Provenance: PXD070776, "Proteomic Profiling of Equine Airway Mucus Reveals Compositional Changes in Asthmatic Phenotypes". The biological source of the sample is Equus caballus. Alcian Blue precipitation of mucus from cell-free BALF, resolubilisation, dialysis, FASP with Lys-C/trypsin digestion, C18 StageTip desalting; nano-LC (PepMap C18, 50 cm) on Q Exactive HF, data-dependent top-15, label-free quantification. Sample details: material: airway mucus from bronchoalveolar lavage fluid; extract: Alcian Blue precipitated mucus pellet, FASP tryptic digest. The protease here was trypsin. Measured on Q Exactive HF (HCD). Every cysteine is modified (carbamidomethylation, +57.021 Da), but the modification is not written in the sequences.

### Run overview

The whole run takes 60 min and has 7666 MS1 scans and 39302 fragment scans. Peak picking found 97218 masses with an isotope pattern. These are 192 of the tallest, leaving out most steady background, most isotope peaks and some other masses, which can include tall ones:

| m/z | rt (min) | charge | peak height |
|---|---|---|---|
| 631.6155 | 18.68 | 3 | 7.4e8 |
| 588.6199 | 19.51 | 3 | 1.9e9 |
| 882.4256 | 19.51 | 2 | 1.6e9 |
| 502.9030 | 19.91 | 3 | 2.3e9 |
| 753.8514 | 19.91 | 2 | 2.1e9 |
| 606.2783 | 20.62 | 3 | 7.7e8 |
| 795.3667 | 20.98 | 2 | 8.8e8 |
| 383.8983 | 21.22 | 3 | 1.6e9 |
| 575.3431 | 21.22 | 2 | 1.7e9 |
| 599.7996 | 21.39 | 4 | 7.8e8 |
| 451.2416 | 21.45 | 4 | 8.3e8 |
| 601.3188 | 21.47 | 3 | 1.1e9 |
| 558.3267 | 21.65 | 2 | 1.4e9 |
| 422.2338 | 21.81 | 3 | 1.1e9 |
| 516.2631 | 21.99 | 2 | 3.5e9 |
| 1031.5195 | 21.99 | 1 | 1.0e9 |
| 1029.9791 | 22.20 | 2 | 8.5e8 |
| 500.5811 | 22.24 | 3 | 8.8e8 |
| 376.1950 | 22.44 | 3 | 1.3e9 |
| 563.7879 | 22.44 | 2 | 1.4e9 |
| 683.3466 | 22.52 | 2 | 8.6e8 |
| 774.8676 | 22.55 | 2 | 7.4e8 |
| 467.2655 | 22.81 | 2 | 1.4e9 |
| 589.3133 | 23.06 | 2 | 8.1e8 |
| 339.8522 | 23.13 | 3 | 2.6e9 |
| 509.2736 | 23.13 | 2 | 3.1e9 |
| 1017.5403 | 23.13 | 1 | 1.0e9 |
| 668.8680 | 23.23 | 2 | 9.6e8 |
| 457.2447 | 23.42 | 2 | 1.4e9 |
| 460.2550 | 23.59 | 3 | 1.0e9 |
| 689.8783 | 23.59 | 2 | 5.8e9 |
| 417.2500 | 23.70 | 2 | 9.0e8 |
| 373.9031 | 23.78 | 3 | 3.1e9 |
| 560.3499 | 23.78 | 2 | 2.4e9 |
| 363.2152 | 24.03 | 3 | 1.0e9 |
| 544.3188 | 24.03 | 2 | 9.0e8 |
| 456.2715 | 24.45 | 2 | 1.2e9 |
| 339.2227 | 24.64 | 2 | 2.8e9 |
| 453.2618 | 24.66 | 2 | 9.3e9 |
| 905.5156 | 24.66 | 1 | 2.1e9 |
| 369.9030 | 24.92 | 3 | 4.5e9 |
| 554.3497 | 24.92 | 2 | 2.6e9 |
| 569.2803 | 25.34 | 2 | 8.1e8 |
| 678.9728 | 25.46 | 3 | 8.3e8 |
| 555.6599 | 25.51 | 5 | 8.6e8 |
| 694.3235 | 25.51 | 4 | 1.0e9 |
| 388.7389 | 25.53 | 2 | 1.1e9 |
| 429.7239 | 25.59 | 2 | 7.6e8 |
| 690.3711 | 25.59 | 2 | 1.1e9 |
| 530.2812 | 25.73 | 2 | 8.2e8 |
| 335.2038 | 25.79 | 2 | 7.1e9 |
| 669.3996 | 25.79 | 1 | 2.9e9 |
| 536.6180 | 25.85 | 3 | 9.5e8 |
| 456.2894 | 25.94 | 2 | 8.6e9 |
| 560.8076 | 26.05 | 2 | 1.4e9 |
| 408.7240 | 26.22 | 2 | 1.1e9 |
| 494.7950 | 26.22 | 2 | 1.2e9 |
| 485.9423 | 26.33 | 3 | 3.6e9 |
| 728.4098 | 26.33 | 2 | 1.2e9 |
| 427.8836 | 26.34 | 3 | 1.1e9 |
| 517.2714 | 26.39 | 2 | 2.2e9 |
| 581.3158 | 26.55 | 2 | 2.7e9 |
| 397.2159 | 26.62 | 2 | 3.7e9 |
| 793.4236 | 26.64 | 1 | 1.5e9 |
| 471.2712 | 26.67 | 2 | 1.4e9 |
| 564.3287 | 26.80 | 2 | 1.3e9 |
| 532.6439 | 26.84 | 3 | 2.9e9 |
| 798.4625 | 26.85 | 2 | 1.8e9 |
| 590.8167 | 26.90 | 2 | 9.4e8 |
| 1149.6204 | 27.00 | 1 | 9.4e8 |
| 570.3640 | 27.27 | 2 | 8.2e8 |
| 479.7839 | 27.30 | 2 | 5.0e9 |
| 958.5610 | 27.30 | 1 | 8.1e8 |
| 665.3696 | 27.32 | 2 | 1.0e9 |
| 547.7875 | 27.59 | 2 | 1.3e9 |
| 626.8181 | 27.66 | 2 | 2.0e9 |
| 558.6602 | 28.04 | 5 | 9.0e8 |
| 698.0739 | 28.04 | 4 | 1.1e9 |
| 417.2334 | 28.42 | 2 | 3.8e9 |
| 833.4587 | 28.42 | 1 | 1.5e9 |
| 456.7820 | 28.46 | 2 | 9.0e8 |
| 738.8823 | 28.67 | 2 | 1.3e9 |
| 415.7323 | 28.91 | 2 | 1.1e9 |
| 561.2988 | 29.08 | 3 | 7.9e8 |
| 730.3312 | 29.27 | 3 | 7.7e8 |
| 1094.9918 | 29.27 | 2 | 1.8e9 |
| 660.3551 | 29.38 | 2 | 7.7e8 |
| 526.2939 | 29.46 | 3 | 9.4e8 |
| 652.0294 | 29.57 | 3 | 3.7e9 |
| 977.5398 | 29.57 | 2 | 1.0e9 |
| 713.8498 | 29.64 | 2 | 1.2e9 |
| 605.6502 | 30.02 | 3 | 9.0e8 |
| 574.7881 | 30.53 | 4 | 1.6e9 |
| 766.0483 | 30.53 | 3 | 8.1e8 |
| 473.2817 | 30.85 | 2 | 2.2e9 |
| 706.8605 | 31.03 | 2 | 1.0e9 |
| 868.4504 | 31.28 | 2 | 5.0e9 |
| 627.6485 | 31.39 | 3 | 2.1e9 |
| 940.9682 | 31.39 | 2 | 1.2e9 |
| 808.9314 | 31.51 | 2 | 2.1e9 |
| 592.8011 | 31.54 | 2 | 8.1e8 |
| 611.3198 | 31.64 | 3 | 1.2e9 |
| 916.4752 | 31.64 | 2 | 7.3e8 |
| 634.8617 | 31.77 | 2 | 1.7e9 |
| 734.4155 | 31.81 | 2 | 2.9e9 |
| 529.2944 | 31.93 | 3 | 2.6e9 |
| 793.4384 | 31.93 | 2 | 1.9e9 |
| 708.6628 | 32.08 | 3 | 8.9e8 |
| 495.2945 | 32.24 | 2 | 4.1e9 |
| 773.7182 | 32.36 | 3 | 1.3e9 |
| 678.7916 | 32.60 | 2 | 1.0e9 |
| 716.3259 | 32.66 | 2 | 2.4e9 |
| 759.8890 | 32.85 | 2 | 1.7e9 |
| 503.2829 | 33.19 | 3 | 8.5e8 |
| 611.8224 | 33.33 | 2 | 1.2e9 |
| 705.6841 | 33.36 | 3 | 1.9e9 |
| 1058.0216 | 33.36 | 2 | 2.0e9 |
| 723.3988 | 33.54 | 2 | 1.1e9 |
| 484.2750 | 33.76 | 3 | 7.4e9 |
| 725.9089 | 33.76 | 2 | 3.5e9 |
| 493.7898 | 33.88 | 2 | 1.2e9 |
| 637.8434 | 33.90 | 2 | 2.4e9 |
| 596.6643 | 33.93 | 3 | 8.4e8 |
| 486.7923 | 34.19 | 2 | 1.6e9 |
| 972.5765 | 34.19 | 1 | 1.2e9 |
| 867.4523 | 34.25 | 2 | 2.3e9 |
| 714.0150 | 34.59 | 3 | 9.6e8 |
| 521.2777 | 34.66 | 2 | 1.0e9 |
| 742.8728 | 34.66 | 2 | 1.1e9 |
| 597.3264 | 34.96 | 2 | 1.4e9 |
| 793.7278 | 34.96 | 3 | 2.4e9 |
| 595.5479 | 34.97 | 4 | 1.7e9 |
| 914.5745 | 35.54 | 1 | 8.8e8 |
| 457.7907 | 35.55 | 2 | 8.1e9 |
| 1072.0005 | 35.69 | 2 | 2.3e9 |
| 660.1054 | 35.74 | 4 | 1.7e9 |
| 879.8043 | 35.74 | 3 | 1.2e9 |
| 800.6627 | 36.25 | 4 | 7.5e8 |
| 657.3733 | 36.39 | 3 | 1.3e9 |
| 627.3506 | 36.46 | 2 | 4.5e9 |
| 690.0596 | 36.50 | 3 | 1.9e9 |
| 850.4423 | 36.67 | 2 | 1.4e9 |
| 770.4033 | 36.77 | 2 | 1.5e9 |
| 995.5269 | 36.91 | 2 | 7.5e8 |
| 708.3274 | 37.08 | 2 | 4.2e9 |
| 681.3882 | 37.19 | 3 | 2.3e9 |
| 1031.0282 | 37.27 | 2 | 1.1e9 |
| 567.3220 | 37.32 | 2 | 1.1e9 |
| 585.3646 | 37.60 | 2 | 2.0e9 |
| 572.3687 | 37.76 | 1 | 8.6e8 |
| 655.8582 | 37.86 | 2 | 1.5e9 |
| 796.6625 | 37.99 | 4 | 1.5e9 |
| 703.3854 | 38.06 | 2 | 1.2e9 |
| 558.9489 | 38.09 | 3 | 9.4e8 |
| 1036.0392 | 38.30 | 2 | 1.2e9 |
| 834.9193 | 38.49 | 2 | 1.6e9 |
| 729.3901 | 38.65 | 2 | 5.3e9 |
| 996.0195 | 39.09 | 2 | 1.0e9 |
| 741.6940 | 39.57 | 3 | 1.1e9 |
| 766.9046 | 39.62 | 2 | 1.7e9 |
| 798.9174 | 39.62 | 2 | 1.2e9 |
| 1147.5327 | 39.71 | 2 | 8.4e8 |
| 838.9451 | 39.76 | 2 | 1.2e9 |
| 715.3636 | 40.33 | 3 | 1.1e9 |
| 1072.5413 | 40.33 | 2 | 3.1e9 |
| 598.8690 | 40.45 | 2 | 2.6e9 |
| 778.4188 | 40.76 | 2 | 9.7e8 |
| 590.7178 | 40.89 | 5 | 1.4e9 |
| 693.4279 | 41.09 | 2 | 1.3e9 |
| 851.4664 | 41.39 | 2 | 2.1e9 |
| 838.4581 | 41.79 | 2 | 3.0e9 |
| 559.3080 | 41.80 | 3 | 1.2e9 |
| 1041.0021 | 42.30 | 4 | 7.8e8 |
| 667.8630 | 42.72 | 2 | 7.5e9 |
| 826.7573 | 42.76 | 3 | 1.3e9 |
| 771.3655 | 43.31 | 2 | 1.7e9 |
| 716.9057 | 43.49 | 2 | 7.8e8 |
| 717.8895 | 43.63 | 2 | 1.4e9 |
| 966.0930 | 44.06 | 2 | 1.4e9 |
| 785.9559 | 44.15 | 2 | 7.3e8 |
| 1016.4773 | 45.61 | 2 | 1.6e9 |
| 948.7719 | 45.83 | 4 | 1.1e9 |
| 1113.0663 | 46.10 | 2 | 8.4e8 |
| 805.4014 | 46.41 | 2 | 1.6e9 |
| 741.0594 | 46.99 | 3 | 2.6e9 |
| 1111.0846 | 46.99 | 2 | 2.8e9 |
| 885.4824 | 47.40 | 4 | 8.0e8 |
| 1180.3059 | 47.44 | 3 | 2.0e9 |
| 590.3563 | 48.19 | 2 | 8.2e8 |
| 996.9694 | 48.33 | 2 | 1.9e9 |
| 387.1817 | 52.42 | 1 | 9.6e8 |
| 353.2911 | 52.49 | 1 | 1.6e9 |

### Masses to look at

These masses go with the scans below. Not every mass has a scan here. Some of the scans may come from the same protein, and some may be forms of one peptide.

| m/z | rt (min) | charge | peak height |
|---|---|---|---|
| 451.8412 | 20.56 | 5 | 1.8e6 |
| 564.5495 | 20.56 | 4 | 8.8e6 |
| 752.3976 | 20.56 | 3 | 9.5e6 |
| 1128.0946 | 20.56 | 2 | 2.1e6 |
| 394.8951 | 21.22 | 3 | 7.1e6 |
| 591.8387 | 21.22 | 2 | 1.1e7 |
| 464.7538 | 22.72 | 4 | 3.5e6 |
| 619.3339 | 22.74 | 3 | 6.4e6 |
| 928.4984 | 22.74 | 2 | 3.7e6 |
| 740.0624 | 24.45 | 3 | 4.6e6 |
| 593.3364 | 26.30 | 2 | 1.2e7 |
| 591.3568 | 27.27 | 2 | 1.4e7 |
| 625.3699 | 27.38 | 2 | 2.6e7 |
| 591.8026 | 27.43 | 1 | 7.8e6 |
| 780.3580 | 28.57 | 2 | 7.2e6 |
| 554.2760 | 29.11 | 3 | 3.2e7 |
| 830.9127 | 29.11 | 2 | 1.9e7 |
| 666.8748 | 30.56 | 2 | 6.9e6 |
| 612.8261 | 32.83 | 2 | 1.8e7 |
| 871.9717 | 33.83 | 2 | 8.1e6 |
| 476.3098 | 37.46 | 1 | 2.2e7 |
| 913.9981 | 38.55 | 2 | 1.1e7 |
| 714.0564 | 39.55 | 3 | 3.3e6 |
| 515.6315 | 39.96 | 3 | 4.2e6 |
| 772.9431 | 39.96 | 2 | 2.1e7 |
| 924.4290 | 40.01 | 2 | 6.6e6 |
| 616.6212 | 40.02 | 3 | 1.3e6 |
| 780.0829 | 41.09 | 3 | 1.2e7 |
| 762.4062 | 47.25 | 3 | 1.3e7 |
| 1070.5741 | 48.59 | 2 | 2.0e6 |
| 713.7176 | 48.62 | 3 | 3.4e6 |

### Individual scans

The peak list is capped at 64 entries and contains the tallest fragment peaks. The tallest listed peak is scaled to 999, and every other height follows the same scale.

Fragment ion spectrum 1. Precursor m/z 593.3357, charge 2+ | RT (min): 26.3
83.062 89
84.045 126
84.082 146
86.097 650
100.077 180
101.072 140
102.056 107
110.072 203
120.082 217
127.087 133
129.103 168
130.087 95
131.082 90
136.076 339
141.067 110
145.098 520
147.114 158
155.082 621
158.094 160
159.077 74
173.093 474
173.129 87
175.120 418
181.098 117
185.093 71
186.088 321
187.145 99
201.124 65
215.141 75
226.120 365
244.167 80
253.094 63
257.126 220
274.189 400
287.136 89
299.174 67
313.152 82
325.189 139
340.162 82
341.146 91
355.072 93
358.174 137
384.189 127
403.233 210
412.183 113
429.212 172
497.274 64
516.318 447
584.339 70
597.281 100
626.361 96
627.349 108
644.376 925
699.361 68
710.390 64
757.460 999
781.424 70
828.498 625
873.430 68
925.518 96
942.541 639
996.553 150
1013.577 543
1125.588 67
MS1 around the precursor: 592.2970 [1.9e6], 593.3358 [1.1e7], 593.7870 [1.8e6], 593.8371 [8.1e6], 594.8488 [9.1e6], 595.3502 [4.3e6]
Ranking:
#1 ATANALQLEVR: 0.99
From: Sialoadhesin (SIGLEC1, F7CN95)
Peak identities: Imm-E-H2O (84.05) | Imm-L/I (86.10) | Imm-Q (101.07) | Imm-E (102.06) | a2 (145.10) | b2-H2O (155.08) | y1-NH3 (158.09) | b2 (173.09) | y1 (175.12) | int AN (186.09) | b3-H2O (226.12) | int ANA (257.13) | y2 (274.19) | int TAN (287.14) | int NAL (299.17) | b4-H2O (340.16) | b4-NH3 (341.15) | b4 (358.17) | y3 (403.23) | b5-NH3 (412.18) | b5 (429.21) | y4 (516.32) | y5-H2O (626.36) | y5-NH3 (627.35) | y5 (644.38) | y6 (757.46) | y7 (828.50) | y8-NH3 (925.52) | y8 (942.54) | y9-NH3 (996.55) | y9 (1013.58)

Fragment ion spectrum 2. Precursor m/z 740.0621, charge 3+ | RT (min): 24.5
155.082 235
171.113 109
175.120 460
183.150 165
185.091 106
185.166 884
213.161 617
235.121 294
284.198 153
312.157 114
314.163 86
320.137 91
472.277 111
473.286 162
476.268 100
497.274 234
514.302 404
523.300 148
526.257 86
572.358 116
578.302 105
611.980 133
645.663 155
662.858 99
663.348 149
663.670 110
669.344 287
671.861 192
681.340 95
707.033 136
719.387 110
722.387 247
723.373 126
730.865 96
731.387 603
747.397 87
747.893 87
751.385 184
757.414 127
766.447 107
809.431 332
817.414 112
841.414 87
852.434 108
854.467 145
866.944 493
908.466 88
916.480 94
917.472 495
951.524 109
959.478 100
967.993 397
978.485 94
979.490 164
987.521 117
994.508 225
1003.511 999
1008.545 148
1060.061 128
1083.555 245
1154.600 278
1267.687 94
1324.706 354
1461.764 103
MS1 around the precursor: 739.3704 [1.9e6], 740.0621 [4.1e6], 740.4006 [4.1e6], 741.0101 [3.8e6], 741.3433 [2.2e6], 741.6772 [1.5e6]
Ranking:
#1 VLATTN(+0.98)GVHGLASETGHVQVAR: 0.99
From: Sialoadhesin (SIGLEC1, F7CN95)
Peak identities: int GL (171.11) | y1 (175.12) | a2 (185.17) | b2 (213.16) | b3 (284.20) | y4 (473.29) | y5 (572.36) | y19+++ (645.66) | y13++ (662.86) | y20+++ (669.34) | y14-H2O++ (722.39) | y14++ (731.39) | b8 (757.41) | y16++ (809.43) | y17++ (866.94) | y18-H2O++ (908.47) | y18++ (917.47) | y19-NH3++ (959.48) | y19++ (967.99) | y20-H2O++ (994.51) | y20++ (1003.51) | y21++ (1060.06) | y10 (1083.56) | y11 (1154.60) | y12 (1267.69) | y13 (1324.71) | y14 (1461.76)

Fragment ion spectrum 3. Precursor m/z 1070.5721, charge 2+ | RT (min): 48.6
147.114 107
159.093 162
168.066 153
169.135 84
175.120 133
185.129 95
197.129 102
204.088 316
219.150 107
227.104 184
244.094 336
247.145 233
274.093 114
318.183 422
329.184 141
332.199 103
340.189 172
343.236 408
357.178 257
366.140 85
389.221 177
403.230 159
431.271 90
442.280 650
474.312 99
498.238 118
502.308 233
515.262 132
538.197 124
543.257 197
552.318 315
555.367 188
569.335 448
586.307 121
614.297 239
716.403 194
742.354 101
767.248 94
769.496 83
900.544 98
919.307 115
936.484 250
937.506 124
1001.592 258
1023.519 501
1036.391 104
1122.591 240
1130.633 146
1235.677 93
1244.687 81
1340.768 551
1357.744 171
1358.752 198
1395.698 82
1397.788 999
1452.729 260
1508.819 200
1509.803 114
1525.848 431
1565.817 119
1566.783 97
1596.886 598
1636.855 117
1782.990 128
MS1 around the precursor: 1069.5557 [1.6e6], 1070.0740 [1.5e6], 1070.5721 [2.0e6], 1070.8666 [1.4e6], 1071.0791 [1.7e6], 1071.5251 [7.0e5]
Ranking:
#1 N(+0.98)GALWAQGPLETMTLLPVAR as its M+1 isotope: 0.90
From: Sialoadhesin (SIGLEC1, F7CN95)
Peak identities: Imm-W (159.09) | int PV-CO (169.14) | y1 (175.12) | int AL (185.13) | int PV (197.13) | b3 (244.09) | a4 (329.18) | int PLE (340.19) | b4 (357.18) | y4 (442.28) | a5 (515.26) | b5 (543.26) | y5 (555.37) | b6 (614.30) | b7 (742.35) | y7 (769.50) | y8 (900.54) | y9 (1001.59) | y10 (1130.63) | y12 (1340.77) | y13 (1397.79) | y14-NH3 (1508.82) | y14 (1525.85) | b15-H2O (1566.78) | y15 (1596.89)

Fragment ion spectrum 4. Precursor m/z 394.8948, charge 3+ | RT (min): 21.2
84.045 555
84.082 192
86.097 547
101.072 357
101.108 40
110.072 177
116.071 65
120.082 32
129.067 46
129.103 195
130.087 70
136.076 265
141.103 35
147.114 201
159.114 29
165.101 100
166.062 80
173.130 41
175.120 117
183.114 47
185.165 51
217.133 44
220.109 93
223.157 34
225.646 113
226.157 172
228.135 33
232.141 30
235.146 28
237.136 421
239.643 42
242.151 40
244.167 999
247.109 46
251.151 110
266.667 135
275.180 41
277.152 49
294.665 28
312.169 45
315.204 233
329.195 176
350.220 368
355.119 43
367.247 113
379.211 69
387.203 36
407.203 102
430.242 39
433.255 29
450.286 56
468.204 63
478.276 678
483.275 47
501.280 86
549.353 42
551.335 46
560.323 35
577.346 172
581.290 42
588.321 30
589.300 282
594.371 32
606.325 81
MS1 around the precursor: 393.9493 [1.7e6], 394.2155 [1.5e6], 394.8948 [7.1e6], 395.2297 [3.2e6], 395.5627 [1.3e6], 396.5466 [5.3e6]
Ranking:
#1 VHLQVQYAPK: 0.99
From: Sialoadhesin (SIGLEC1, F7CN95)
Peak identities: Imm-Q-NH3 (84.05) | Imm-K-NH3 (84.08) | Imm-L/I (86.10) | Imm-Q (101.07) | Imm-K (101.11) | Imm-H (110.07) | y1-H2O (129.10) | y1-NH3 (130.09) | Imm-Y (136.08) | y1 (147.11) | int HL-CO (223.16) | y2-H2O (226.16) | int QV (228.14) | b2 (237.14) | b4++ (239.64) | int LQ (242.15) | y2 (244.17) | int HL (251.15) | y3 (315.20) | b3 (350.22) | int HLQ (379.21) | a4 (450.29) | b4 (478.28) | a5 (549.35) | b5-NH3 (560.32) | b5 (577.35) | y5-NH3 (589.30) | y5 (606.33)

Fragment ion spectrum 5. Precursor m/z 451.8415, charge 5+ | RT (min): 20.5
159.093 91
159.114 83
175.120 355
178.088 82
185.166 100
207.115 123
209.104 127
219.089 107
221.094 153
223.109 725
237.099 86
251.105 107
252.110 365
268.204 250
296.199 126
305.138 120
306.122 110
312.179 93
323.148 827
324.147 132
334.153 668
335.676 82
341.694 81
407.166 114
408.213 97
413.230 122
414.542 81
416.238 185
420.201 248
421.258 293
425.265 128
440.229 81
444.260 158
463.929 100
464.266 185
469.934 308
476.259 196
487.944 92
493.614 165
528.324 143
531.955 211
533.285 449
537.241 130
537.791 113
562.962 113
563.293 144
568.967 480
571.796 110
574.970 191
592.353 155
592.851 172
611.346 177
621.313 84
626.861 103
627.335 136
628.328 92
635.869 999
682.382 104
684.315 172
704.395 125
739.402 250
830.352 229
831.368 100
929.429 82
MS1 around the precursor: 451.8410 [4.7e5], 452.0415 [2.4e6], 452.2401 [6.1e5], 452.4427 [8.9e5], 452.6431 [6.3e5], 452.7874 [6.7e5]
Ranking:
#1 NHAPLEDAHSQTLQLRPATR: 0.99
From: Sialoadhesin (SIGLEC1, F7CN95)
Peak identities: y1 (175.12) | int HA (209.10) | b2 (252.11) | b3-H2O (305.14) | b3-NH3 (306.12) | b3 (323.15) | b4 (420.20) | y7++ (421.26) | y4 (444.26) | y12+++ (469.93) | y13+++ (493.61) | y9++ (528.32) | y14+++ (531.96) | b5 (533.29) | y15+++ (574.97) | y10++ (592.35) | y10++ iso1 (592.85) | y11-H2O++ (626.86) | y11++ (635.87) | y12++ (704.40) | b8-NH3 (831.37)

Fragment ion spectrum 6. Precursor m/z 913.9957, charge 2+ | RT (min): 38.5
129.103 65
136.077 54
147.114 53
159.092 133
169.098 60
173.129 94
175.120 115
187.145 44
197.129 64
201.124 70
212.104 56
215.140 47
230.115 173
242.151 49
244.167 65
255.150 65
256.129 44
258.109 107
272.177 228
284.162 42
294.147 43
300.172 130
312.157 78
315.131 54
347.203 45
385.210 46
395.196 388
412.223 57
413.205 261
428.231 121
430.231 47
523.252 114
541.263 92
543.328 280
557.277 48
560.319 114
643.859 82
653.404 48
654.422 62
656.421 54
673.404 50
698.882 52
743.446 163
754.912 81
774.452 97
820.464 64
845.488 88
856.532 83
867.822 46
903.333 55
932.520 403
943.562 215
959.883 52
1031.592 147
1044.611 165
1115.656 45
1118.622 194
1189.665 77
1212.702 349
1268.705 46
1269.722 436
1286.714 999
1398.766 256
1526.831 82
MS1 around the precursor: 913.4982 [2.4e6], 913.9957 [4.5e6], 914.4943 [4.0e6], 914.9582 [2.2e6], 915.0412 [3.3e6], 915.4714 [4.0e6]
Ranking:
#1 WLQEGPATSLSLPVATR as its M+1 isotope: 0.99
From: Sialoadhesin (SIGLEC1, F7CN95)
Peak identities: Imm-W (159.09) | y1 (175.12) | a2 (272.18) | b2 (300.17) | int QEG (315.13) | y3 (347.20) | b3 (428.23) | y5 (543.33) | b4 (557.28) | y7 (743.45) | y15-H2O++ (754.91) | y16++ (820.46) | y8 (856.53) | y9 (943.56) | y10 (1044.61) | y11 (1115.66) | y12 (1212.70) | y13 (1269.72) | y14 (1398.77) | y15 (1526.83)

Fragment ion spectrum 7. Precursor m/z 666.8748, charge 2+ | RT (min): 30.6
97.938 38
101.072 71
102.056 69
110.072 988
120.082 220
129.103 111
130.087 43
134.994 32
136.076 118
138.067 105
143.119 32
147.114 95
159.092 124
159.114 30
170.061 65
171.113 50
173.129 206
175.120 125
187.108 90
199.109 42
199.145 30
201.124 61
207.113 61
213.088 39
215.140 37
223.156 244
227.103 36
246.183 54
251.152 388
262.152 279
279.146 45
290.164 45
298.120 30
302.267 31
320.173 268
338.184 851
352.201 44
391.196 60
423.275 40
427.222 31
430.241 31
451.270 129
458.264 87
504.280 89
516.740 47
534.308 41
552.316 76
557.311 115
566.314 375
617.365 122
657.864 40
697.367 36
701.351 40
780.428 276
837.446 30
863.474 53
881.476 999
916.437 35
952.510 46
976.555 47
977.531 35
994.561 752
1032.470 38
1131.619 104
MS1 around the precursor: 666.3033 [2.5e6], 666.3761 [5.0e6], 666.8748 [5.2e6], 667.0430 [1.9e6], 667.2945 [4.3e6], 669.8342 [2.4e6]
Ranking:
#1 SLHLTYLLESR as its M+1 isotope: 0.99
From: Sialoadhesin (SIGLEC1, F7CN95)
Peak identities: Imm-E (102.06) | Imm-H (110.07) | Imm-Y (136.08) | a2 (173.13) | y1 (175.12) | b2 (201.12) | int LT (215.14) | int LH-CO (223.16) | int LH (251.15) | y2 (262.15) | b3-H2O (320.17) | b3 (338.18) | int HLT (352.20) | y3 (391.20) | a4 (423.28) | b4 (451.27) | y4 (504.28) | b5-H2O (534.31) | b5 (552.32) | y9-H2O++ (557.31) | y9++ (566.31) | y5 (617.37) | parent-NH3++ (657.86) | b6-H2O (697.37) | y6 (780.43) | y7-H2O (863.47) | y7 (881.48) | y8-H2O (976.56) | y8-NH3 (977.53) | y8 (994.56) | y9 (1131.62)

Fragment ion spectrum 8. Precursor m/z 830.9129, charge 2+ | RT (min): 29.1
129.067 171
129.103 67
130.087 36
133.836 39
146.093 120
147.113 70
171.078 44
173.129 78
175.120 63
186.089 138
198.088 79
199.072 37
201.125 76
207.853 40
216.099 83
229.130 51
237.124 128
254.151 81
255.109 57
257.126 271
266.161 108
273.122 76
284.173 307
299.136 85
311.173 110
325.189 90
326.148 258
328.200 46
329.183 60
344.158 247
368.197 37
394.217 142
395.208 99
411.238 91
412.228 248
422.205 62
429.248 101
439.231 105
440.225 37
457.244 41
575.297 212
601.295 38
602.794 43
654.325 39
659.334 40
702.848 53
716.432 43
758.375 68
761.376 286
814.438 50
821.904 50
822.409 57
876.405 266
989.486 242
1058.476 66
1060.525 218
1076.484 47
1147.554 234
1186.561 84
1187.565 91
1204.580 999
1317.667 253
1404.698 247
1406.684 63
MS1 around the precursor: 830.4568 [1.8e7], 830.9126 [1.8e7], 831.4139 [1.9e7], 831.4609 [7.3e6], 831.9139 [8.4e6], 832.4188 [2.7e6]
Ranking:
#1 ASNALGSASASTYFGTR: 0.90
From: Sialoadhesin (SIGLEC1, F7CN95)
Peak identities: y1 (175.12) | int GSA-H2O (198.09) | int GSA (216.10) | b3-H2O (255.11) | b3 (273.12) | b4-H2O (326.15) | int ALGS (329.18) | b4 (344.16) | a5 (429.25) | b5-H2O (439.23) | b5-NH3 (440.23) | b5 (457.24) | b7 (601.30) | y12++ (602.79) | b8-H2O (654.33) | y13++ (659.33) | parent-H2O++ (821.90) | parent-NH3++ (822.41) | y9 (989.49) | y10 (1060.53) | y11 (1147.55) | y12-H2O (1186.56) | y12-NH3 (1187.57) | y12 (1204.58) | y13 (1317.67)

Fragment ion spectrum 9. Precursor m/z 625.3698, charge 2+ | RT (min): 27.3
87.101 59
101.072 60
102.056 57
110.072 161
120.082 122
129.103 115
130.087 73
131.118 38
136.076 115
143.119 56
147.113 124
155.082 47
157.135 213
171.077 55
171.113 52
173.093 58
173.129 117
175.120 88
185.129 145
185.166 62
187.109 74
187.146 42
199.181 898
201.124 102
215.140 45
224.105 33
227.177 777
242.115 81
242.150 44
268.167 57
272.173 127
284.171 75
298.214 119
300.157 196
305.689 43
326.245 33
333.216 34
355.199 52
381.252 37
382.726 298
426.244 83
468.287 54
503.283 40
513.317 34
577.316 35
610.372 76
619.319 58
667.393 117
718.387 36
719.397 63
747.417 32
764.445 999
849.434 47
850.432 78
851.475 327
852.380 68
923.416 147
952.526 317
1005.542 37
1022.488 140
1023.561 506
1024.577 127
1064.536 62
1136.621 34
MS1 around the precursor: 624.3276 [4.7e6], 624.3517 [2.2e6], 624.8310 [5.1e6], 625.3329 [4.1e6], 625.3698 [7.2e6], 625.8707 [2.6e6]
Ranking:
#1 LLATSPGPQLPR: 0.99
From: Sialoadhesin (SIGLEC1, F7CN95)
Peak identities: Imm-Q (101.07) | int PG (155.08) | int AT (173.09) | y1 (175.12) | a2 (199.18) | int SPG-H2O (224.11) | b2 (227.18) | int SPG (242.12) | int QL (242.15) | y2 (272.17) | b3 (298.21) | b4-H2O (381.25) | y7++ (382.73) | y8++ (426.24) | b5-H2O (468.29) | y10-H2O++ (503.28) | y4 (513.32) | y5 (610.37) | y6 (667.39) | y7-NH3 (747.42) | y7 (764.45) | y8 (851.48) | y9 (952.53) | y10 (1023.56)
Looks chimeric with: ALDVMVSTFHK, charge 2, m/z 624.33; its peaks: y1 (147.11) | b2 (185.13) | y2 (284.17) | b3 (300.16) | y5 (619.32) | y6 (718.39) | y7 (849.43)

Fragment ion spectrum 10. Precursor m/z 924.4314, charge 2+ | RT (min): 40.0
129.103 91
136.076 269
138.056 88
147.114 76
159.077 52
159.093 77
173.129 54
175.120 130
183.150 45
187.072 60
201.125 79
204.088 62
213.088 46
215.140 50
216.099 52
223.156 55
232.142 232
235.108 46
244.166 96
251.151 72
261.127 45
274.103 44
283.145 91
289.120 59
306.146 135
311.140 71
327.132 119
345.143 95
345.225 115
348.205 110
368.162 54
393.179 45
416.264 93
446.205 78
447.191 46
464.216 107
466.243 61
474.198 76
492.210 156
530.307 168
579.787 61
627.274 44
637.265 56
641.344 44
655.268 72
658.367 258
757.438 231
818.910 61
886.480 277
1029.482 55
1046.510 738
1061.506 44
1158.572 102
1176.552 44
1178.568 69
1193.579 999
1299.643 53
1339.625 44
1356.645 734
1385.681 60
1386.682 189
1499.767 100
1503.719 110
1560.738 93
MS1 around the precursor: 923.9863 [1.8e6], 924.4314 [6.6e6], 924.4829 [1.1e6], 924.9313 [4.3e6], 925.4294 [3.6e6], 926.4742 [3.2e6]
Ranking:
#1 ADTGFYFCEVQNALGR: 0.99
From: Sialoadhesin (SIGLEC1, F7CN95)
Peak identities: Imm-Y (136.08) | a2 (159.08) | y1 (175.12) | b2 (187.07) | y2 (232.14) | int DTG (274.10) | int FY-CO (283.15) | int TGF (306.15) | int FY (311.14) | b4-H2O (327.13) | b4 (345.14) | y3 (345.23) | int GFY (368.16) | y4 (416.26) | a5 (464.22) | b5-H2O (474.20) | b5 (492.21) | y5 (530.31) | b6-H2O (637.27) | y6-NH3 (641.34) | y6 (658.37) | y7 (757.44) | y8 (886.48) | y9-NH3 (1029.48) | y9 (1046.51) | y10-NH3 (1176.55) | y10 (1193.58) | y11-NH3 (1339.63) | y11 (1356.65) | y12 (1503.72) | y13 (1560.74)

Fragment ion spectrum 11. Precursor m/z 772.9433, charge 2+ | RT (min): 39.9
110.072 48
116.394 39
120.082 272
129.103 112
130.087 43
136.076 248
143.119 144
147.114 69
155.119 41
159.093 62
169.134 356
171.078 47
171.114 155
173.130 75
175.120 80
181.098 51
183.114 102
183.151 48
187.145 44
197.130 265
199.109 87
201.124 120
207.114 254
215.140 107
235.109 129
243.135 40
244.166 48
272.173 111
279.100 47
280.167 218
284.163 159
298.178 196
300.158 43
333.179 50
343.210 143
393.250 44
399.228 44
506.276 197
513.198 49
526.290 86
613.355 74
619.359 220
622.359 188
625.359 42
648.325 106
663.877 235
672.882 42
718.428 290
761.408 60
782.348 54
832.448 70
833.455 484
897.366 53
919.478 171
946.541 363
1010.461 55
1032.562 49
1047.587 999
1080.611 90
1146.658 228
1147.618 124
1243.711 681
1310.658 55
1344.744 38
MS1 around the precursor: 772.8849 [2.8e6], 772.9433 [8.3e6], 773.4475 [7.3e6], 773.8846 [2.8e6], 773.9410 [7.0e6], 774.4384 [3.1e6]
Ranking:
#1 LSTPVTLDVLYAPR: 0.99
From: Sialoadhesin (SIGLEC1, F7CN95)
Peak identities: Imm-Y (136.08) | int PV-CO (169.13) | int TP-CO (171.11) | a2 (173.13) | y1 (175.12) | int TP-H2O (181.10) | b2-H2O (183.11) | int TL-CO (187.15) | int PV (197.13) | int TP (199.11) | b2 (201.12) | int YA-CO (207.11) | int TL (215.14) | int YA (235.11) | y2 (272.17) | int TPV-H2O (280.17) | b3-H2O (284.16) | int TPV (298.18) | y3 (343.21) | b4 (399.23) | y4 (506.28) | int PVTLD (526.29) | y11-H2O++ (613.36) | y5 (619.36) | y11++ (622.36) | int PVTLDV (625.36) | y12-H2O++ (663.88) | y12++ (672.88) | y6 (718.43) | y7 (833.46) | y8 (946.54) | y9 (1047.59) | y10 (1146.66) | y11 (1243.71)

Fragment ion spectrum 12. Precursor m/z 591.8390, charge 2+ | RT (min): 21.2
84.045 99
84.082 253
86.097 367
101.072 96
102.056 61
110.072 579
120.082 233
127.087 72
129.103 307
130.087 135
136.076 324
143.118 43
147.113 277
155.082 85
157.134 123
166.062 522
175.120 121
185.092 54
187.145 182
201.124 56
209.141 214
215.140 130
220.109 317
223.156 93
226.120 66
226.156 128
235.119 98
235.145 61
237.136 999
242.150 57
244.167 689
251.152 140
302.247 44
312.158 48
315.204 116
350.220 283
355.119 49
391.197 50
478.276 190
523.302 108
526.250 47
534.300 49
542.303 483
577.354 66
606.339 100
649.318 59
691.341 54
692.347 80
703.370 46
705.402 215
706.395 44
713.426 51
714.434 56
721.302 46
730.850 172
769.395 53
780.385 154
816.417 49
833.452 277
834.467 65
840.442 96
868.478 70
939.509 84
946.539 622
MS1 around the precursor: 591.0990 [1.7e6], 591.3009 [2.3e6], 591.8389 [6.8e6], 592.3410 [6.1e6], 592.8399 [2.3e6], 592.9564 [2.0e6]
The same neutral mass as scan 4, at another charge and at about the same time. Shared peaks include that scan's b2, b3, b4, b5, y1, y2 and y3.
Ranking:
#1 VHLQVQYAPK: 0.99
From: Sialoadhesin (SIGLEC1, F7CN95)
Peak identities: Imm-Q-NH3 (84.05) | Imm-K-NH3 (84.08) | Imm-L/I (86.10) | Imm-Q (101.07) | Imm-H (110.07) | y1-H2O (129.10) | y1-NH3 (130.09) | Imm-Y (136.08) | y1 (147.11) | a2 (209.14) | int HL-CO (223.16) | y2-H2O (226.16) | b2 (237.14) | int LQ (242.15) | y2 (244.17) | int HL (251.15) | y3 (315.20) | b3 (350.22) | int VQY (391.20) | b4 (478.28) | y9++ (542.30) | b5 (577.35) | b6 (705.40) | y7 (833.45) | b7 (868.48) | b8 (939.51) | y8 (946.54)

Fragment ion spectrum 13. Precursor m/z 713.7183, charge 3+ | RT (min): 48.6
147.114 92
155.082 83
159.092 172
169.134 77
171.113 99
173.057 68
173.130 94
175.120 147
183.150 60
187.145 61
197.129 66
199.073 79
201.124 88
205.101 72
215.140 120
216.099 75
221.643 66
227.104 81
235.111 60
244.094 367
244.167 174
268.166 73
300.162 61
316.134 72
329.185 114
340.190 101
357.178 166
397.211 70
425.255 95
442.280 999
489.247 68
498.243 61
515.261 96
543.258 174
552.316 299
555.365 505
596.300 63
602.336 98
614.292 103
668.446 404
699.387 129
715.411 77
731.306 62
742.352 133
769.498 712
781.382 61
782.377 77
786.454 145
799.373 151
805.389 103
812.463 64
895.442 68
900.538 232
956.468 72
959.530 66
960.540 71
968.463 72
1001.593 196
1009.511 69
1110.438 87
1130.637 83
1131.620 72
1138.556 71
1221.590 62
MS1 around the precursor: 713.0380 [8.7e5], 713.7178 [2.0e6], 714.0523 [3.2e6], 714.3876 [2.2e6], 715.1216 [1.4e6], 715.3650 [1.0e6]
Ranking:
#1 N(+0.98)GALWAQGPLETMTLLPVAR: 0.98
From: Sialoadhesin (SIGLEC1, F7CN95)
Peak identities: int GP (155.08) | Imm-W (159.09) | int PV-CO (169.13) | int VA (171.11) | b2 (173.06) | y1 (175.12) | int TL-CO (187.15) | int PV (197.13) | int TL (215.14) | a3 (216.10) | y4++ (221.64) | b3 (244.09) | int GPL (268.17) | a4 (329.19) | int PLE (340.19) | b4 (357.18) | int GPLE (397.21) | y4-NH3 (425.26) | y4 (442.28) | a5 (515.26) | b5 (543.26) | y5 (555.37) | b6 (614.29) | y6 (668.45) | y13++ (699.39) | b7 (742.35) | y7 (769.50) | b8 (799.37) | y8 (900.54) | y9 (1001.59) | b10 (1009.51) | y10 (1130.64) | b11 (1138.56) | b12-H2O (1221.59)

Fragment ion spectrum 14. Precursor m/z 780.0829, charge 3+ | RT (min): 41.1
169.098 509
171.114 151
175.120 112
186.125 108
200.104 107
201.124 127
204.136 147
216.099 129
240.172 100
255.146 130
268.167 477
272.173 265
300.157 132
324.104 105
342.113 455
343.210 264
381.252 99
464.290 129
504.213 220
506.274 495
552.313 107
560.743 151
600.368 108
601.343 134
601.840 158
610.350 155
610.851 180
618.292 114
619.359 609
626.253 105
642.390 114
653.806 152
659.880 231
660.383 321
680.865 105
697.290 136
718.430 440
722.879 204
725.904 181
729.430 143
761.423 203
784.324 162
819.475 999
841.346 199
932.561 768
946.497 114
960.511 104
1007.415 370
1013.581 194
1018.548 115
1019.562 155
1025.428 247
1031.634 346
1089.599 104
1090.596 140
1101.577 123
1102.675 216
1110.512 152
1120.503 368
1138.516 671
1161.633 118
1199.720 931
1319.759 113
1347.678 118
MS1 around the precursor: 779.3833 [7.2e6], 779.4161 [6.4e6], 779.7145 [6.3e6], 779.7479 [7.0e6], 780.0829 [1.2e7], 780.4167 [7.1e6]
Ranking:
#1 AQDSHSASGPSLPAVLTVLYAPR as its M+1 isotope: 0.99
From: Sialoadhesin (SIGLEC1, F7CN95)
Peak identities: int PA (169.10) | int AV (171.11) | y1 (175.12) | b2 (200.10) | int SL (201.12) | int ASG (216.10) | y2-NH3 (255.15) | int PAV (268.17) | y2 (272.17) | y3 (343.21) | int LPAV (381.25) | b11-H2O++ (504.21) | y4 (506.27) | y11++ (600.37) | b13++ (618.29) | y5 (619.36) | b6 (626.25) | b14++ (653.81) | b7 (697.29) | y6 (718.43) | b8 (784.32) | y7 (819.48) | b9 (841.35) | y8 (932.56) | b11-H2O (1007.42) | b11 (1025.43) | y9 (1031.63) | y10 (1102.68) | b12-H2O (1120.50) | b12 (1138.52) | y11 (1199.72)

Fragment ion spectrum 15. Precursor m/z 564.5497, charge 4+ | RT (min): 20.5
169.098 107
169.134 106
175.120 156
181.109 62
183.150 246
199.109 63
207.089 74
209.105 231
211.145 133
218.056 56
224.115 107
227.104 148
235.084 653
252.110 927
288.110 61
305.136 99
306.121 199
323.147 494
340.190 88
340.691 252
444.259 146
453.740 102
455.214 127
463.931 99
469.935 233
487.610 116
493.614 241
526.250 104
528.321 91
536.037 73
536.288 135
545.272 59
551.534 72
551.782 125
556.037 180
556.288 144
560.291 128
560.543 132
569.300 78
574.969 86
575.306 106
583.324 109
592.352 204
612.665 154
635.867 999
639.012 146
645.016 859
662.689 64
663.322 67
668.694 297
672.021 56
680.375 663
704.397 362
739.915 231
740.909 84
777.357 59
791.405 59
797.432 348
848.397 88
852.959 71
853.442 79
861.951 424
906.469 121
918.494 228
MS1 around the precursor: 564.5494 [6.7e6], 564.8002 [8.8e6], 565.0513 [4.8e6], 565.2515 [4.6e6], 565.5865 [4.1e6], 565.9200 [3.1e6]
Same neutral mass as scan 5, at another charge and at about the same time. The peaks in common include scan 5's y4, y9++, y10++, y11++, y12++, y12+++, y13+++ and y15+++.
Ranking:
#1 NHAPLEDAHSQTLQLRPATR: 0.99
From: Sialoadhesin (SIGLEC1, F7CN95)
Peak identities: int AP (169.10) | y1 (175.12) | int HA-CO (181.11) | int PL-CO (183.15) | int HA (209.11) | int PL (211.15) | a2 (224.12) | b2-NH3 (235.08) | b2 (252.11) | b3-H2O (305.14) | b3-NH3 (306.12) | b3 (323.15) | int PLE (340.19) | y4 (444.26) | int PLED (455.21) | y12+++ (469.94) | y13+++ (493.61) | int PLEDA (526.25) | y9++ (528.32) | y19++++ (536.04) | y19++++ iso1 (536.29) | parent-NH3++++ (560.29) | parent-NH3++++ iso1 (560.54) | y15+++ (574.97) | y15+++ iso1 (575.31) | y10++ (592.35) | y16+++ (612.67) | y11++ (635.87) | y17+++ (645.02) | y18+++ (668.69) | y12++ (704.40) | y13++ (739.92) | b7 (777.36) | y14++ (797.43) | b8 (848.40) | y15-NH3++ (853.44) | y15++ (861.95) | b16++ (906.47) | y16++ (918.49)

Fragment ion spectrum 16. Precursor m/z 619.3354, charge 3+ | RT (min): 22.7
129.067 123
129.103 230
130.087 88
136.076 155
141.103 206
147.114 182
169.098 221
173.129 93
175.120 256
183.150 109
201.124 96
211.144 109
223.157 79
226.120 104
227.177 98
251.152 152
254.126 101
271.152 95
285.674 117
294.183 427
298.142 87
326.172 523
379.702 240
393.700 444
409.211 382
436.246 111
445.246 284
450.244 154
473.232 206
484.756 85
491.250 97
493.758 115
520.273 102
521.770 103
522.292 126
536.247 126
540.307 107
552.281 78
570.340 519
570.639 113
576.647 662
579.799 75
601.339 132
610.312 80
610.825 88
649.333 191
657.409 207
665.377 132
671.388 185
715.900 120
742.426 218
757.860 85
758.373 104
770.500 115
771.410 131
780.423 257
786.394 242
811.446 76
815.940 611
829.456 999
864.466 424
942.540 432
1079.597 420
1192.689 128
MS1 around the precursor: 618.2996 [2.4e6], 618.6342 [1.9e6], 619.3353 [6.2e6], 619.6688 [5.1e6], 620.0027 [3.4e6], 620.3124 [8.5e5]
Ranking:
#1 GAPAETHLHISATPNALR: 0.99
From: Sialoadhesin (SIGLEC1, F7CN95)
Peak identities: b2 (129.07) | int AP-CO (141.10) | int AP (169.10) | int IS-CO (173.13) | y1 (175.12) | int IS (201.12) | int HL-CO (223.16) | b3 (226.12) | int HL (251.15) | y5++ (285.67) | int PAE (298.14) | int PAETH (536.25) | y10++ (540.31) | y5 (570.34) | y16+++ (576.65) | int PAETHL (649.33) | y12++ (665.38) | y6 (671.39) | y13++ (715.90) | y7 (742.43) | y14-H2O++ (771.41) | y14++ (780.42) | y8-H2O (811.45) | y15++ (815.94) | y8 (829.46) | y16++ (864.47) | y9 (942.54) | y10 (1079.60) | y11 (1192.69)

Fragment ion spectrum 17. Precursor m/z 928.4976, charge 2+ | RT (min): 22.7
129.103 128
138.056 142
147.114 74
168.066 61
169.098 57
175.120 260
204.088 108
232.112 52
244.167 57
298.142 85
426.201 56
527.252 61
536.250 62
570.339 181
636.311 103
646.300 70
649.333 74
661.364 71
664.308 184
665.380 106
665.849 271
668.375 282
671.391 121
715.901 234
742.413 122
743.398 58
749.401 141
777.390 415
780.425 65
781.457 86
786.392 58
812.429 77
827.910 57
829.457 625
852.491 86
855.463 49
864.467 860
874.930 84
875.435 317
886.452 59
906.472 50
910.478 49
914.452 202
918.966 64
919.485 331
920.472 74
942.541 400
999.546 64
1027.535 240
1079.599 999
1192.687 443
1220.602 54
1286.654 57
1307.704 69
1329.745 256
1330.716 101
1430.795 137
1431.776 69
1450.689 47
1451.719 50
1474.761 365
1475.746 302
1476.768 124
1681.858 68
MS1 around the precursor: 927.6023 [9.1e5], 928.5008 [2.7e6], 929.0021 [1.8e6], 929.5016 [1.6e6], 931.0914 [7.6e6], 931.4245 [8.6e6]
Same neutral mass as scan 16, in a different charge state and at about the same time. Shared peaks include scan 16's y8, y9, y10, y11, y12++, y13++, y14++ and y16++.
Ranking:
#1 GAPAETHLHISATPNALR: 0.99
From: Sialoadhesin (SIGLEC1, F7CN95)
Peak identities: int AP (169.10) | y1 (175.12) | int PAE (298.14) | b5 (426.20) | b6 (527.25) | int PAETH (536.25) | y5 (570.34) | a7 (636.31) | b7-H2O (646.30) | int PAETHL (649.33) | b7 (664.31) | y12++ (665.38) | y6 (671.39) | y13++ (715.90) | a8 (749.40) | b8 (777.39) | y14++ (780.43) | y8-NH3 (812.43) | y8 (829.46) | y16-H2O++ (855.46) | y16++ (864.47) | a9 (886.45) | b9 (914.45) | parent-H2O++ (919.49) | y9 (942.54) | a10 (999.55) | b10 (1027.54) | y10 (1079.60) | y11 (1192.69) | b13 (1286.65) | y12 (1329.75) | y13 (1430.80)

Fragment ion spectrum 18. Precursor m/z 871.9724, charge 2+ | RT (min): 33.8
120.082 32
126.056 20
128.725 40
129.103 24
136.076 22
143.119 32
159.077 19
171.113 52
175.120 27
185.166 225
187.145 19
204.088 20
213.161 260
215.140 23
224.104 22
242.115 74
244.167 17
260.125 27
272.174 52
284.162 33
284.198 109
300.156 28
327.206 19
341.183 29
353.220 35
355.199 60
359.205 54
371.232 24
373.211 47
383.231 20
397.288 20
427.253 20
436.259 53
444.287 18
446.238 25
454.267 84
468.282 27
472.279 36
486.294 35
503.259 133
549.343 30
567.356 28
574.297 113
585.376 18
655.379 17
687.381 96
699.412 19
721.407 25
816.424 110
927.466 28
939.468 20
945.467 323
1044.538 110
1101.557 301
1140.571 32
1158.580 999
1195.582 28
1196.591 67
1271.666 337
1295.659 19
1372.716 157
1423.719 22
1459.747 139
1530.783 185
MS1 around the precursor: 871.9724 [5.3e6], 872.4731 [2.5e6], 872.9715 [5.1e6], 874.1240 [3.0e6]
Ranking:
#1 LVASTLGGVEELAGSSPR: 0.99
From: Sialoadhesin (SIGLEC1, F7CN95)
Peak identities: int VA-CO (143.12) | int AS (159.08) | int VA (171.11) | y1 (175.12) | a2 (185.17) | int TL-CO (187.15) | b2 (213.16) | int TL (215.14) | int AST-H2O (242.12) | int AST (260.13) | y2 (272.17) | b3 (284.20) | int LGGV (327.21) | b4-H2O (353.22) | y3 (359.21) | b4 (371.23) | int ASTL (373.21) | a5 (444.29) | y4 (446.24) | b5-H2O (454.27) | b5 (472.28) | y5 (503.26) | b6-H2O (567.36) | y6 (574.30) | y7 (687.38) | b8 (699.41) | y8 (816.42) | y9-H2O (927.47) | y9 (945.47) | y10 (1044.54) | y11 (1101.56) | y12-H2O (1140.57) | y12 (1158.58) | y13 (1271.67) | y14 (1372.72) | y15 (1459.75) | y16 (1530.78)

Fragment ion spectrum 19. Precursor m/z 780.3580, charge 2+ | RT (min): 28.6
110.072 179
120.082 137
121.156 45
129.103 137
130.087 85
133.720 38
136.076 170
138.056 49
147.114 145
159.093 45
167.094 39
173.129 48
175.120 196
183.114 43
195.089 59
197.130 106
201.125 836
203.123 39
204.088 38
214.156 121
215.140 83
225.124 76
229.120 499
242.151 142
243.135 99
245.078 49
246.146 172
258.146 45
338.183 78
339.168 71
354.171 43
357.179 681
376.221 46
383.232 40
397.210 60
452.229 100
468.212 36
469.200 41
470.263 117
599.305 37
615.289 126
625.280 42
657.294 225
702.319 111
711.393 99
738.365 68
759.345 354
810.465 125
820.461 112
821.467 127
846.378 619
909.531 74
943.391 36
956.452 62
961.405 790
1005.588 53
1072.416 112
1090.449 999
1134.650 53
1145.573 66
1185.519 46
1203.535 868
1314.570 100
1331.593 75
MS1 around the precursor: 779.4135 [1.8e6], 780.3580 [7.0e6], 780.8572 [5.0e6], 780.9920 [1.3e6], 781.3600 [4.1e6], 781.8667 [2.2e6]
Ranking:
#1 DLQLEDSGSYNYR: 0.99
From: Sialoadhesin (SIGLEC1, F7CN95)
Peak identities: Imm-Y (136.08) | y1 (175.12) | a2 (201.13) | int LQ-CO (214.16) | int LE-CO (215.14) | int LE-H2O (225.12) | b2 (229.12) | int LQ (242.15) | int LE (243.14) | int ED (245.08) | y2 (338.18) | b3-H2O (339.17) | b3 (357.18) | y3 (452.23) | b4 (470.26) | b5 (599.31) | y4 (615.29) | y11-H2O++ (657.29) | y5 (702.32) | y6 (759.35) | y7 (846.38) | y8-H2O (943.39) | y8 (961.41) | y9 (1090.45) | y10-H2O (1185.52) | y10 (1203.54) | y11-NH3 (1314.57) | y11 (1331.59)

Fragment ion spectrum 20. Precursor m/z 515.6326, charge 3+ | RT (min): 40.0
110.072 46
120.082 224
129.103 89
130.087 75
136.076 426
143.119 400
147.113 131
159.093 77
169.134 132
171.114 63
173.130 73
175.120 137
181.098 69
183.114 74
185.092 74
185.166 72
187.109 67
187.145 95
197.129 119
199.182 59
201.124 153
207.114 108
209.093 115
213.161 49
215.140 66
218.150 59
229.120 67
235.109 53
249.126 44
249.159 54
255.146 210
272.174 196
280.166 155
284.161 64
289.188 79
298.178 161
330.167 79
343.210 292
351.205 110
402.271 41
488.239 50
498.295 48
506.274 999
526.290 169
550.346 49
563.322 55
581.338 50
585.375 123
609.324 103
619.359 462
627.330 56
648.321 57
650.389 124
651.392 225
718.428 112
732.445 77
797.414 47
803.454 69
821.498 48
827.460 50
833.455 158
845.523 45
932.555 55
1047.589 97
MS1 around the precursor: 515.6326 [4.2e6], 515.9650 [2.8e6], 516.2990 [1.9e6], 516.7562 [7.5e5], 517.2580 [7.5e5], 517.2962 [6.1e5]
Same neutral mass as scan 11, in a different charge state and at about the same time. The peaks in common include scan 11's y1, y2, y3, y4, y5, y6, y7 and y9.
Ranking:
#1 LSTPVTLDVLYAPR: 0.99
From: Sialoadhesin (SIGLEC1, F7CN95)
Peak identities: Imm-Y (136.08) | int PV-CO (169.13) | a2 (173.13) | y1 (175.12) | b2-H2O (183.11) | int VL-CO (185.17) | int TL-CO (187.15) | int PV (197.13) | b2 (201.12) | int YA-CO (207.11) | int VL (213.16) | int TL (215.14) | int LD (229.12) | int YA (235.11) | y2-NH3 (255.15) | y2 (272.17) | int TPV-H2O (280.17) | b3-H2O (284.16) | int TPV (298.18) | int TLD (330.17) | y3 (343.21) | y6-NH3++ (351.21) | b5 (498.30) | y4 (506.27) | int PVTLD (526.29) | y5 (619.36) | y6 (718.43) | b8 (827.46) | y7 (833.46) | y9 (1047.59)

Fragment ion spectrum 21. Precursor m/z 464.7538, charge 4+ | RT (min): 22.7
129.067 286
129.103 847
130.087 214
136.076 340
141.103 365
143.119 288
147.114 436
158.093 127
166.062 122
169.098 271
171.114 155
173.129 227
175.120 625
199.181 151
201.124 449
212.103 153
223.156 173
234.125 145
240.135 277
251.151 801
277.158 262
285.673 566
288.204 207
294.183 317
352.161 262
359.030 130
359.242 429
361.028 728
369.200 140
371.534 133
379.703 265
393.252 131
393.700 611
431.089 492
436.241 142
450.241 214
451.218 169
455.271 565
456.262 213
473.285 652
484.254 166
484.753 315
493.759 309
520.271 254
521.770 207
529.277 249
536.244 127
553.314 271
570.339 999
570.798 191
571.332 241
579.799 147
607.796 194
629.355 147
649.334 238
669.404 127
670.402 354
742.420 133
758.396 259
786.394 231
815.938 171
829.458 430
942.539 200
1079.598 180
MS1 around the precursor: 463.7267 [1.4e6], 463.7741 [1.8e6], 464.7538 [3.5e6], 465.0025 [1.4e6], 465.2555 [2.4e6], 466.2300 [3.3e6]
The same neutral mass as scan 16, in a different charge state and at about the same time. The peaks in common include scan 16's y1, y5, y5++, y7, y8, y9, y10 and y15++.
Ranking:
#1 GAPAETHLHISATPNALR: 0.99
From: Sialoadhesin (SIGLEC1, F7CN95)
Peak identities: b2 (129.07) | y1-NH3 (158.09) | y1 (175.12) | int APA (240.14) | y5-NH3++ (277.16) | y5++ (285.67) | y2 (288.20) | y3 (359.24) | y4-NH3 (456.26) | y4 (473.29) | y5-NH3 (553.31) | y5 (570.34) | int PAETHL (649.33) | y7 (742.42) | y15++ (815.94) | y8 (829.46) | y9 (942.54) | y10 (1079.60)

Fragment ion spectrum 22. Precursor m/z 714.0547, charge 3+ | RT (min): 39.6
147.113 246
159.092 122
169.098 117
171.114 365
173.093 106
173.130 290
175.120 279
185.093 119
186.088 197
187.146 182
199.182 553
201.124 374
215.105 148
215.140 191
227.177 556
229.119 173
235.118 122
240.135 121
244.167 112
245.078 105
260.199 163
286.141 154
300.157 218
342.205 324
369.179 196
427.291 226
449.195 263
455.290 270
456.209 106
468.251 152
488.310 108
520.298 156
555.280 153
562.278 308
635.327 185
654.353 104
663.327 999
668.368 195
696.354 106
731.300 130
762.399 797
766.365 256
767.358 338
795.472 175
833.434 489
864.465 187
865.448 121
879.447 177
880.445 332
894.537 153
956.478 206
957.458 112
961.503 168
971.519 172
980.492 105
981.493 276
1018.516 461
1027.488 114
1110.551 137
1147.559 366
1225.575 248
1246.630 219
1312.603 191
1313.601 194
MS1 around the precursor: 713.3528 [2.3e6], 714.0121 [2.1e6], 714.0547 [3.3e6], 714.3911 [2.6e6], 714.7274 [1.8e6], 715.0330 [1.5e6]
Ranking:
#1 LLISPAAEVVEGQAVTLNCR: 0.99
From: Sialoadhesin (SIGLEC1, F7CN95)
Peak identities: int PA (169.10) | int AV (171.11) | y1 (175.12) | int SP (185.09) | int GQ (186.09) | int TL-CO (187.15) | a2 (199.18) | int TL (215.14) | b2 (227.18) | int EV (229.12) | int PAA (240.14) | int VEG (286.14) | int AEV (300.16) | int PAAE (369.18) | b4 (427.29) | y3 (449.20) | int PAAEV (468.25) | y4 (562.28) | y5 (663.33) | y6 (762.40) | b8 (795.47) | y7 (833.43) | b9 (894.54) | y8 (961.50) | y9 (1018.52) | y10 (1147.56) | y11 (1246.63)
Looks chimeric with: LSDETLMDIMTR, charge 2, m/z 712.84; its peaks: b2 (201.12) | y4 (520.30) | y5 (635.33) | y6 (766.37) | y7 (879.45) | y8 (980.49)

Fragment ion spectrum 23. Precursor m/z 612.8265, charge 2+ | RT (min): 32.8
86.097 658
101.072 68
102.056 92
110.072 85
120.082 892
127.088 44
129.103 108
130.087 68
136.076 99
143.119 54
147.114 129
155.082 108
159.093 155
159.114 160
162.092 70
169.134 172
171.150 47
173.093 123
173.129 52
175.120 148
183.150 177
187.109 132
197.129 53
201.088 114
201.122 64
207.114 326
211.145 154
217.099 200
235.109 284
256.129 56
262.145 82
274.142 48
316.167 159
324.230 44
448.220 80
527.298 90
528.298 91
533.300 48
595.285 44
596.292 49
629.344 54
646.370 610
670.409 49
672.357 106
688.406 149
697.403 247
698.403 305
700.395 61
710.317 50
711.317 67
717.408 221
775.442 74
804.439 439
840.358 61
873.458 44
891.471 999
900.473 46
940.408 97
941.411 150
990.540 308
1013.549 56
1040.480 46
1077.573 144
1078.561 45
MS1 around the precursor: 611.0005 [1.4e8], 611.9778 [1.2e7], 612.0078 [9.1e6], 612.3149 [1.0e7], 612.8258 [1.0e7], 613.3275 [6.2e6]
Ranking:
#1 FSVSSAPNFLR: 0.99
From: Sialoadhesin (SIGLEC1, F7CN95)
Peak identities: Imm-L/I (86.10) | Imm-F (120.08) | int SV-CO (159.11) | y1 (175.12) | int SV (187.11) | a2 (207.11) | b2-H2O (217.10) | b2 (235.11) | int SAP (256.13) | int SVS (274.14) | b3-H2O (316.17) | y5-NH3 (629.34) | y5 (646.37) | y6 (717.41) | y7 (804.44) | y8-H2O (873.46) | y8 (891.47) | y9 (990.54) | y10 (1077.57)
Looks chimeric with: LREQLGPVTQDFWDK, charge 3, m/z 611.32; its peaks: y1 (147.11) | y3 (448.22) | b4 (527.30) | b6 (697.40) | y5 (710.32)

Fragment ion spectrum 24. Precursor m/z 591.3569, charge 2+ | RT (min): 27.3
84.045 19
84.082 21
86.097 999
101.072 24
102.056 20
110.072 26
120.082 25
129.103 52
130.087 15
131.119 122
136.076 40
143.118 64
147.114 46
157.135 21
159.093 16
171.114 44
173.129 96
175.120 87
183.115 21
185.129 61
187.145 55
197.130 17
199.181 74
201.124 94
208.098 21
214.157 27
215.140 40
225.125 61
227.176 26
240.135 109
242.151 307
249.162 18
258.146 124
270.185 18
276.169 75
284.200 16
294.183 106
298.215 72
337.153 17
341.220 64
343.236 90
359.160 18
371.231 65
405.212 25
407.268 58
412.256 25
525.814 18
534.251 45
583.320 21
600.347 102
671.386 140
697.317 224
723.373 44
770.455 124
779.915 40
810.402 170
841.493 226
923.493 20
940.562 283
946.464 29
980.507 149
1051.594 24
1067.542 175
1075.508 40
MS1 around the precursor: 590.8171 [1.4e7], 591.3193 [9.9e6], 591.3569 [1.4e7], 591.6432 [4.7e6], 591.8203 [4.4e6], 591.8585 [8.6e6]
Ranking:
#1 LQVAVAPNTLR: 0.99
From: Sialoadhesin (SIGLEC1, F7CN95)
Peak identities: Imm-Q-NH3 (84.05) | Imm-L/I (86.10) | Imm-Q (101.07) | int VA-CO (143.12) | int VA (171.11) | y1 (175.12) | int TL-CO (187.15) | int TL-H2O (197.13) | a2 (214.16) | int TL (215.14) | b2-NH3 (225.13) | b2 (242.15) | int VAV (270.19) | b3 (341.22) | b4 (412.26) | y5-NH3 (583.32) | y5 (600.35) | y6 (671.39) | y7 (770.46) | y8 (841.49) | y9 (940.56) | y10-NH3 (1051.59)
Looks chimeric with: ISGLIYEETR, charge 2, m/z 590.82; its peaks: b2 (201.12) | b3 (258.15) | y2 (276.17) | b4 (371.23) | y3 (405.21) | y4 (534.25) | y5 (697.32) | y6 (810.40) | y7 (923.49) | y8 (980.51) | y9 (1067.54)

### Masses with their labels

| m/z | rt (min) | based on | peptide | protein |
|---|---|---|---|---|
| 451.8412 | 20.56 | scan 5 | NHAPLEDAHSQTLQLRPATR | SIGLEC1 |
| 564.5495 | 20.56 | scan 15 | NHAPLEDAHSQTLQLRPATR | SIGLEC1 |
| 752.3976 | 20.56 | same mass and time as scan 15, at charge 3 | NHAPLEDAHSQTLQLRPATR | SIGLEC1 |
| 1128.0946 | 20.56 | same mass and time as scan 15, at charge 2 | NHAPLEDAHSQTLQLRPATR | SIGLEC1 |
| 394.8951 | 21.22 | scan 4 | VHLQVQYAPK | SIGLEC1 |
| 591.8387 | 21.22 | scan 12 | VHLQVQYAPK | SIGLEC1 |
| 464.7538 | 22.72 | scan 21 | GAPAETHLHISATPNALR | SIGLEC1 |
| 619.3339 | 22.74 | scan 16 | GAPAETHLHISATPNALR | SIGLEC1 |
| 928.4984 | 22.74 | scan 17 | GAPAETHLHISATPNALR | SIGLEC1 |
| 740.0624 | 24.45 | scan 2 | VLATTN(+0.98)GVHGLASETGHVQVAR | SIGLEC1 |
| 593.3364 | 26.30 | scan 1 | ATANALQLEVR | SIGLEC1 |
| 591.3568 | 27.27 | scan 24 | LQVAVAPNTLR | SIGLEC1 |
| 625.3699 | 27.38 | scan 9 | LLATSPGPQLPR | SIGLEC1 |
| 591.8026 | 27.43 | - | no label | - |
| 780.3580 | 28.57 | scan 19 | DLQLEDSGSYNYR | SIGLEC1 |
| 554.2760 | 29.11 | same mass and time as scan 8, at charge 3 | ASNALGSASASTYFGTR | SIGLEC1 |
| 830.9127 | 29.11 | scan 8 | ASNALGSASASTYFGTR | SIGLEC1 |
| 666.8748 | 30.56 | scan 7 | SLHLTYLLESR as its M+1 isotope | SIGLEC1 |
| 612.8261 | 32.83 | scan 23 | FSVSSAPNFLR | SIGLEC1 |
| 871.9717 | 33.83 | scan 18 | LVASTLGGVEELAGSSPR | SIGLEC1 |
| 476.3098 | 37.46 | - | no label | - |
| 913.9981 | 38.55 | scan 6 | WLQEGPATSLSLPVATR as its M+1 isotope | SIGLEC1 |
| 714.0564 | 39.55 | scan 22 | LLISPAAEVVEGQAVTLNCR | SIGLEC1 |
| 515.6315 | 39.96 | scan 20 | LSTPVTLDVLYAPR | SIGLEC1 |
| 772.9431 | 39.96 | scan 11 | LSTPVTLDVLYAPR | SIGLEC1 |
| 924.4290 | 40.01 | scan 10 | ADTGFYFCEVQNALGR | SIGLEC1 |
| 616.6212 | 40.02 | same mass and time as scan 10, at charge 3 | ADTGFYFCEVQNALGR | SIGLEC1 |
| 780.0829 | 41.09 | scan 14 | AQDSHSASGPSLPAVLTVLYAPR as its M+1 isotope | SIGLEC1 |
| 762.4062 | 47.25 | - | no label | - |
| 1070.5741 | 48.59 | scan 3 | N(+0.98)GALWAQGPLETMTLLPVAR as its M+1 isotope | SIGLEC1 |
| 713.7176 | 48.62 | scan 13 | N(+0.98)GALWAQGPLETMTLLPVAR | SIGLEC1 |

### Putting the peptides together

- Scans 1, 2, 3, 4, 5, 6, 7, 8, 9, 10, 11, 12, 13, 14, 15, 16, 17, 18, 19, 20, 21, 22, 23 and 24: 18 peptides of Sialoadhesin (SIGLEC1, F7CN95). These scans cover residues 104-116, 230-239, 363-398, 465-475, 513-532, 577-599, 743-762, 831-842, 850-860, 1019-1047, 1156-1180, 1296-1312, 1381-1402, 1577-1594 and 1612-1628 of its 1720 residues.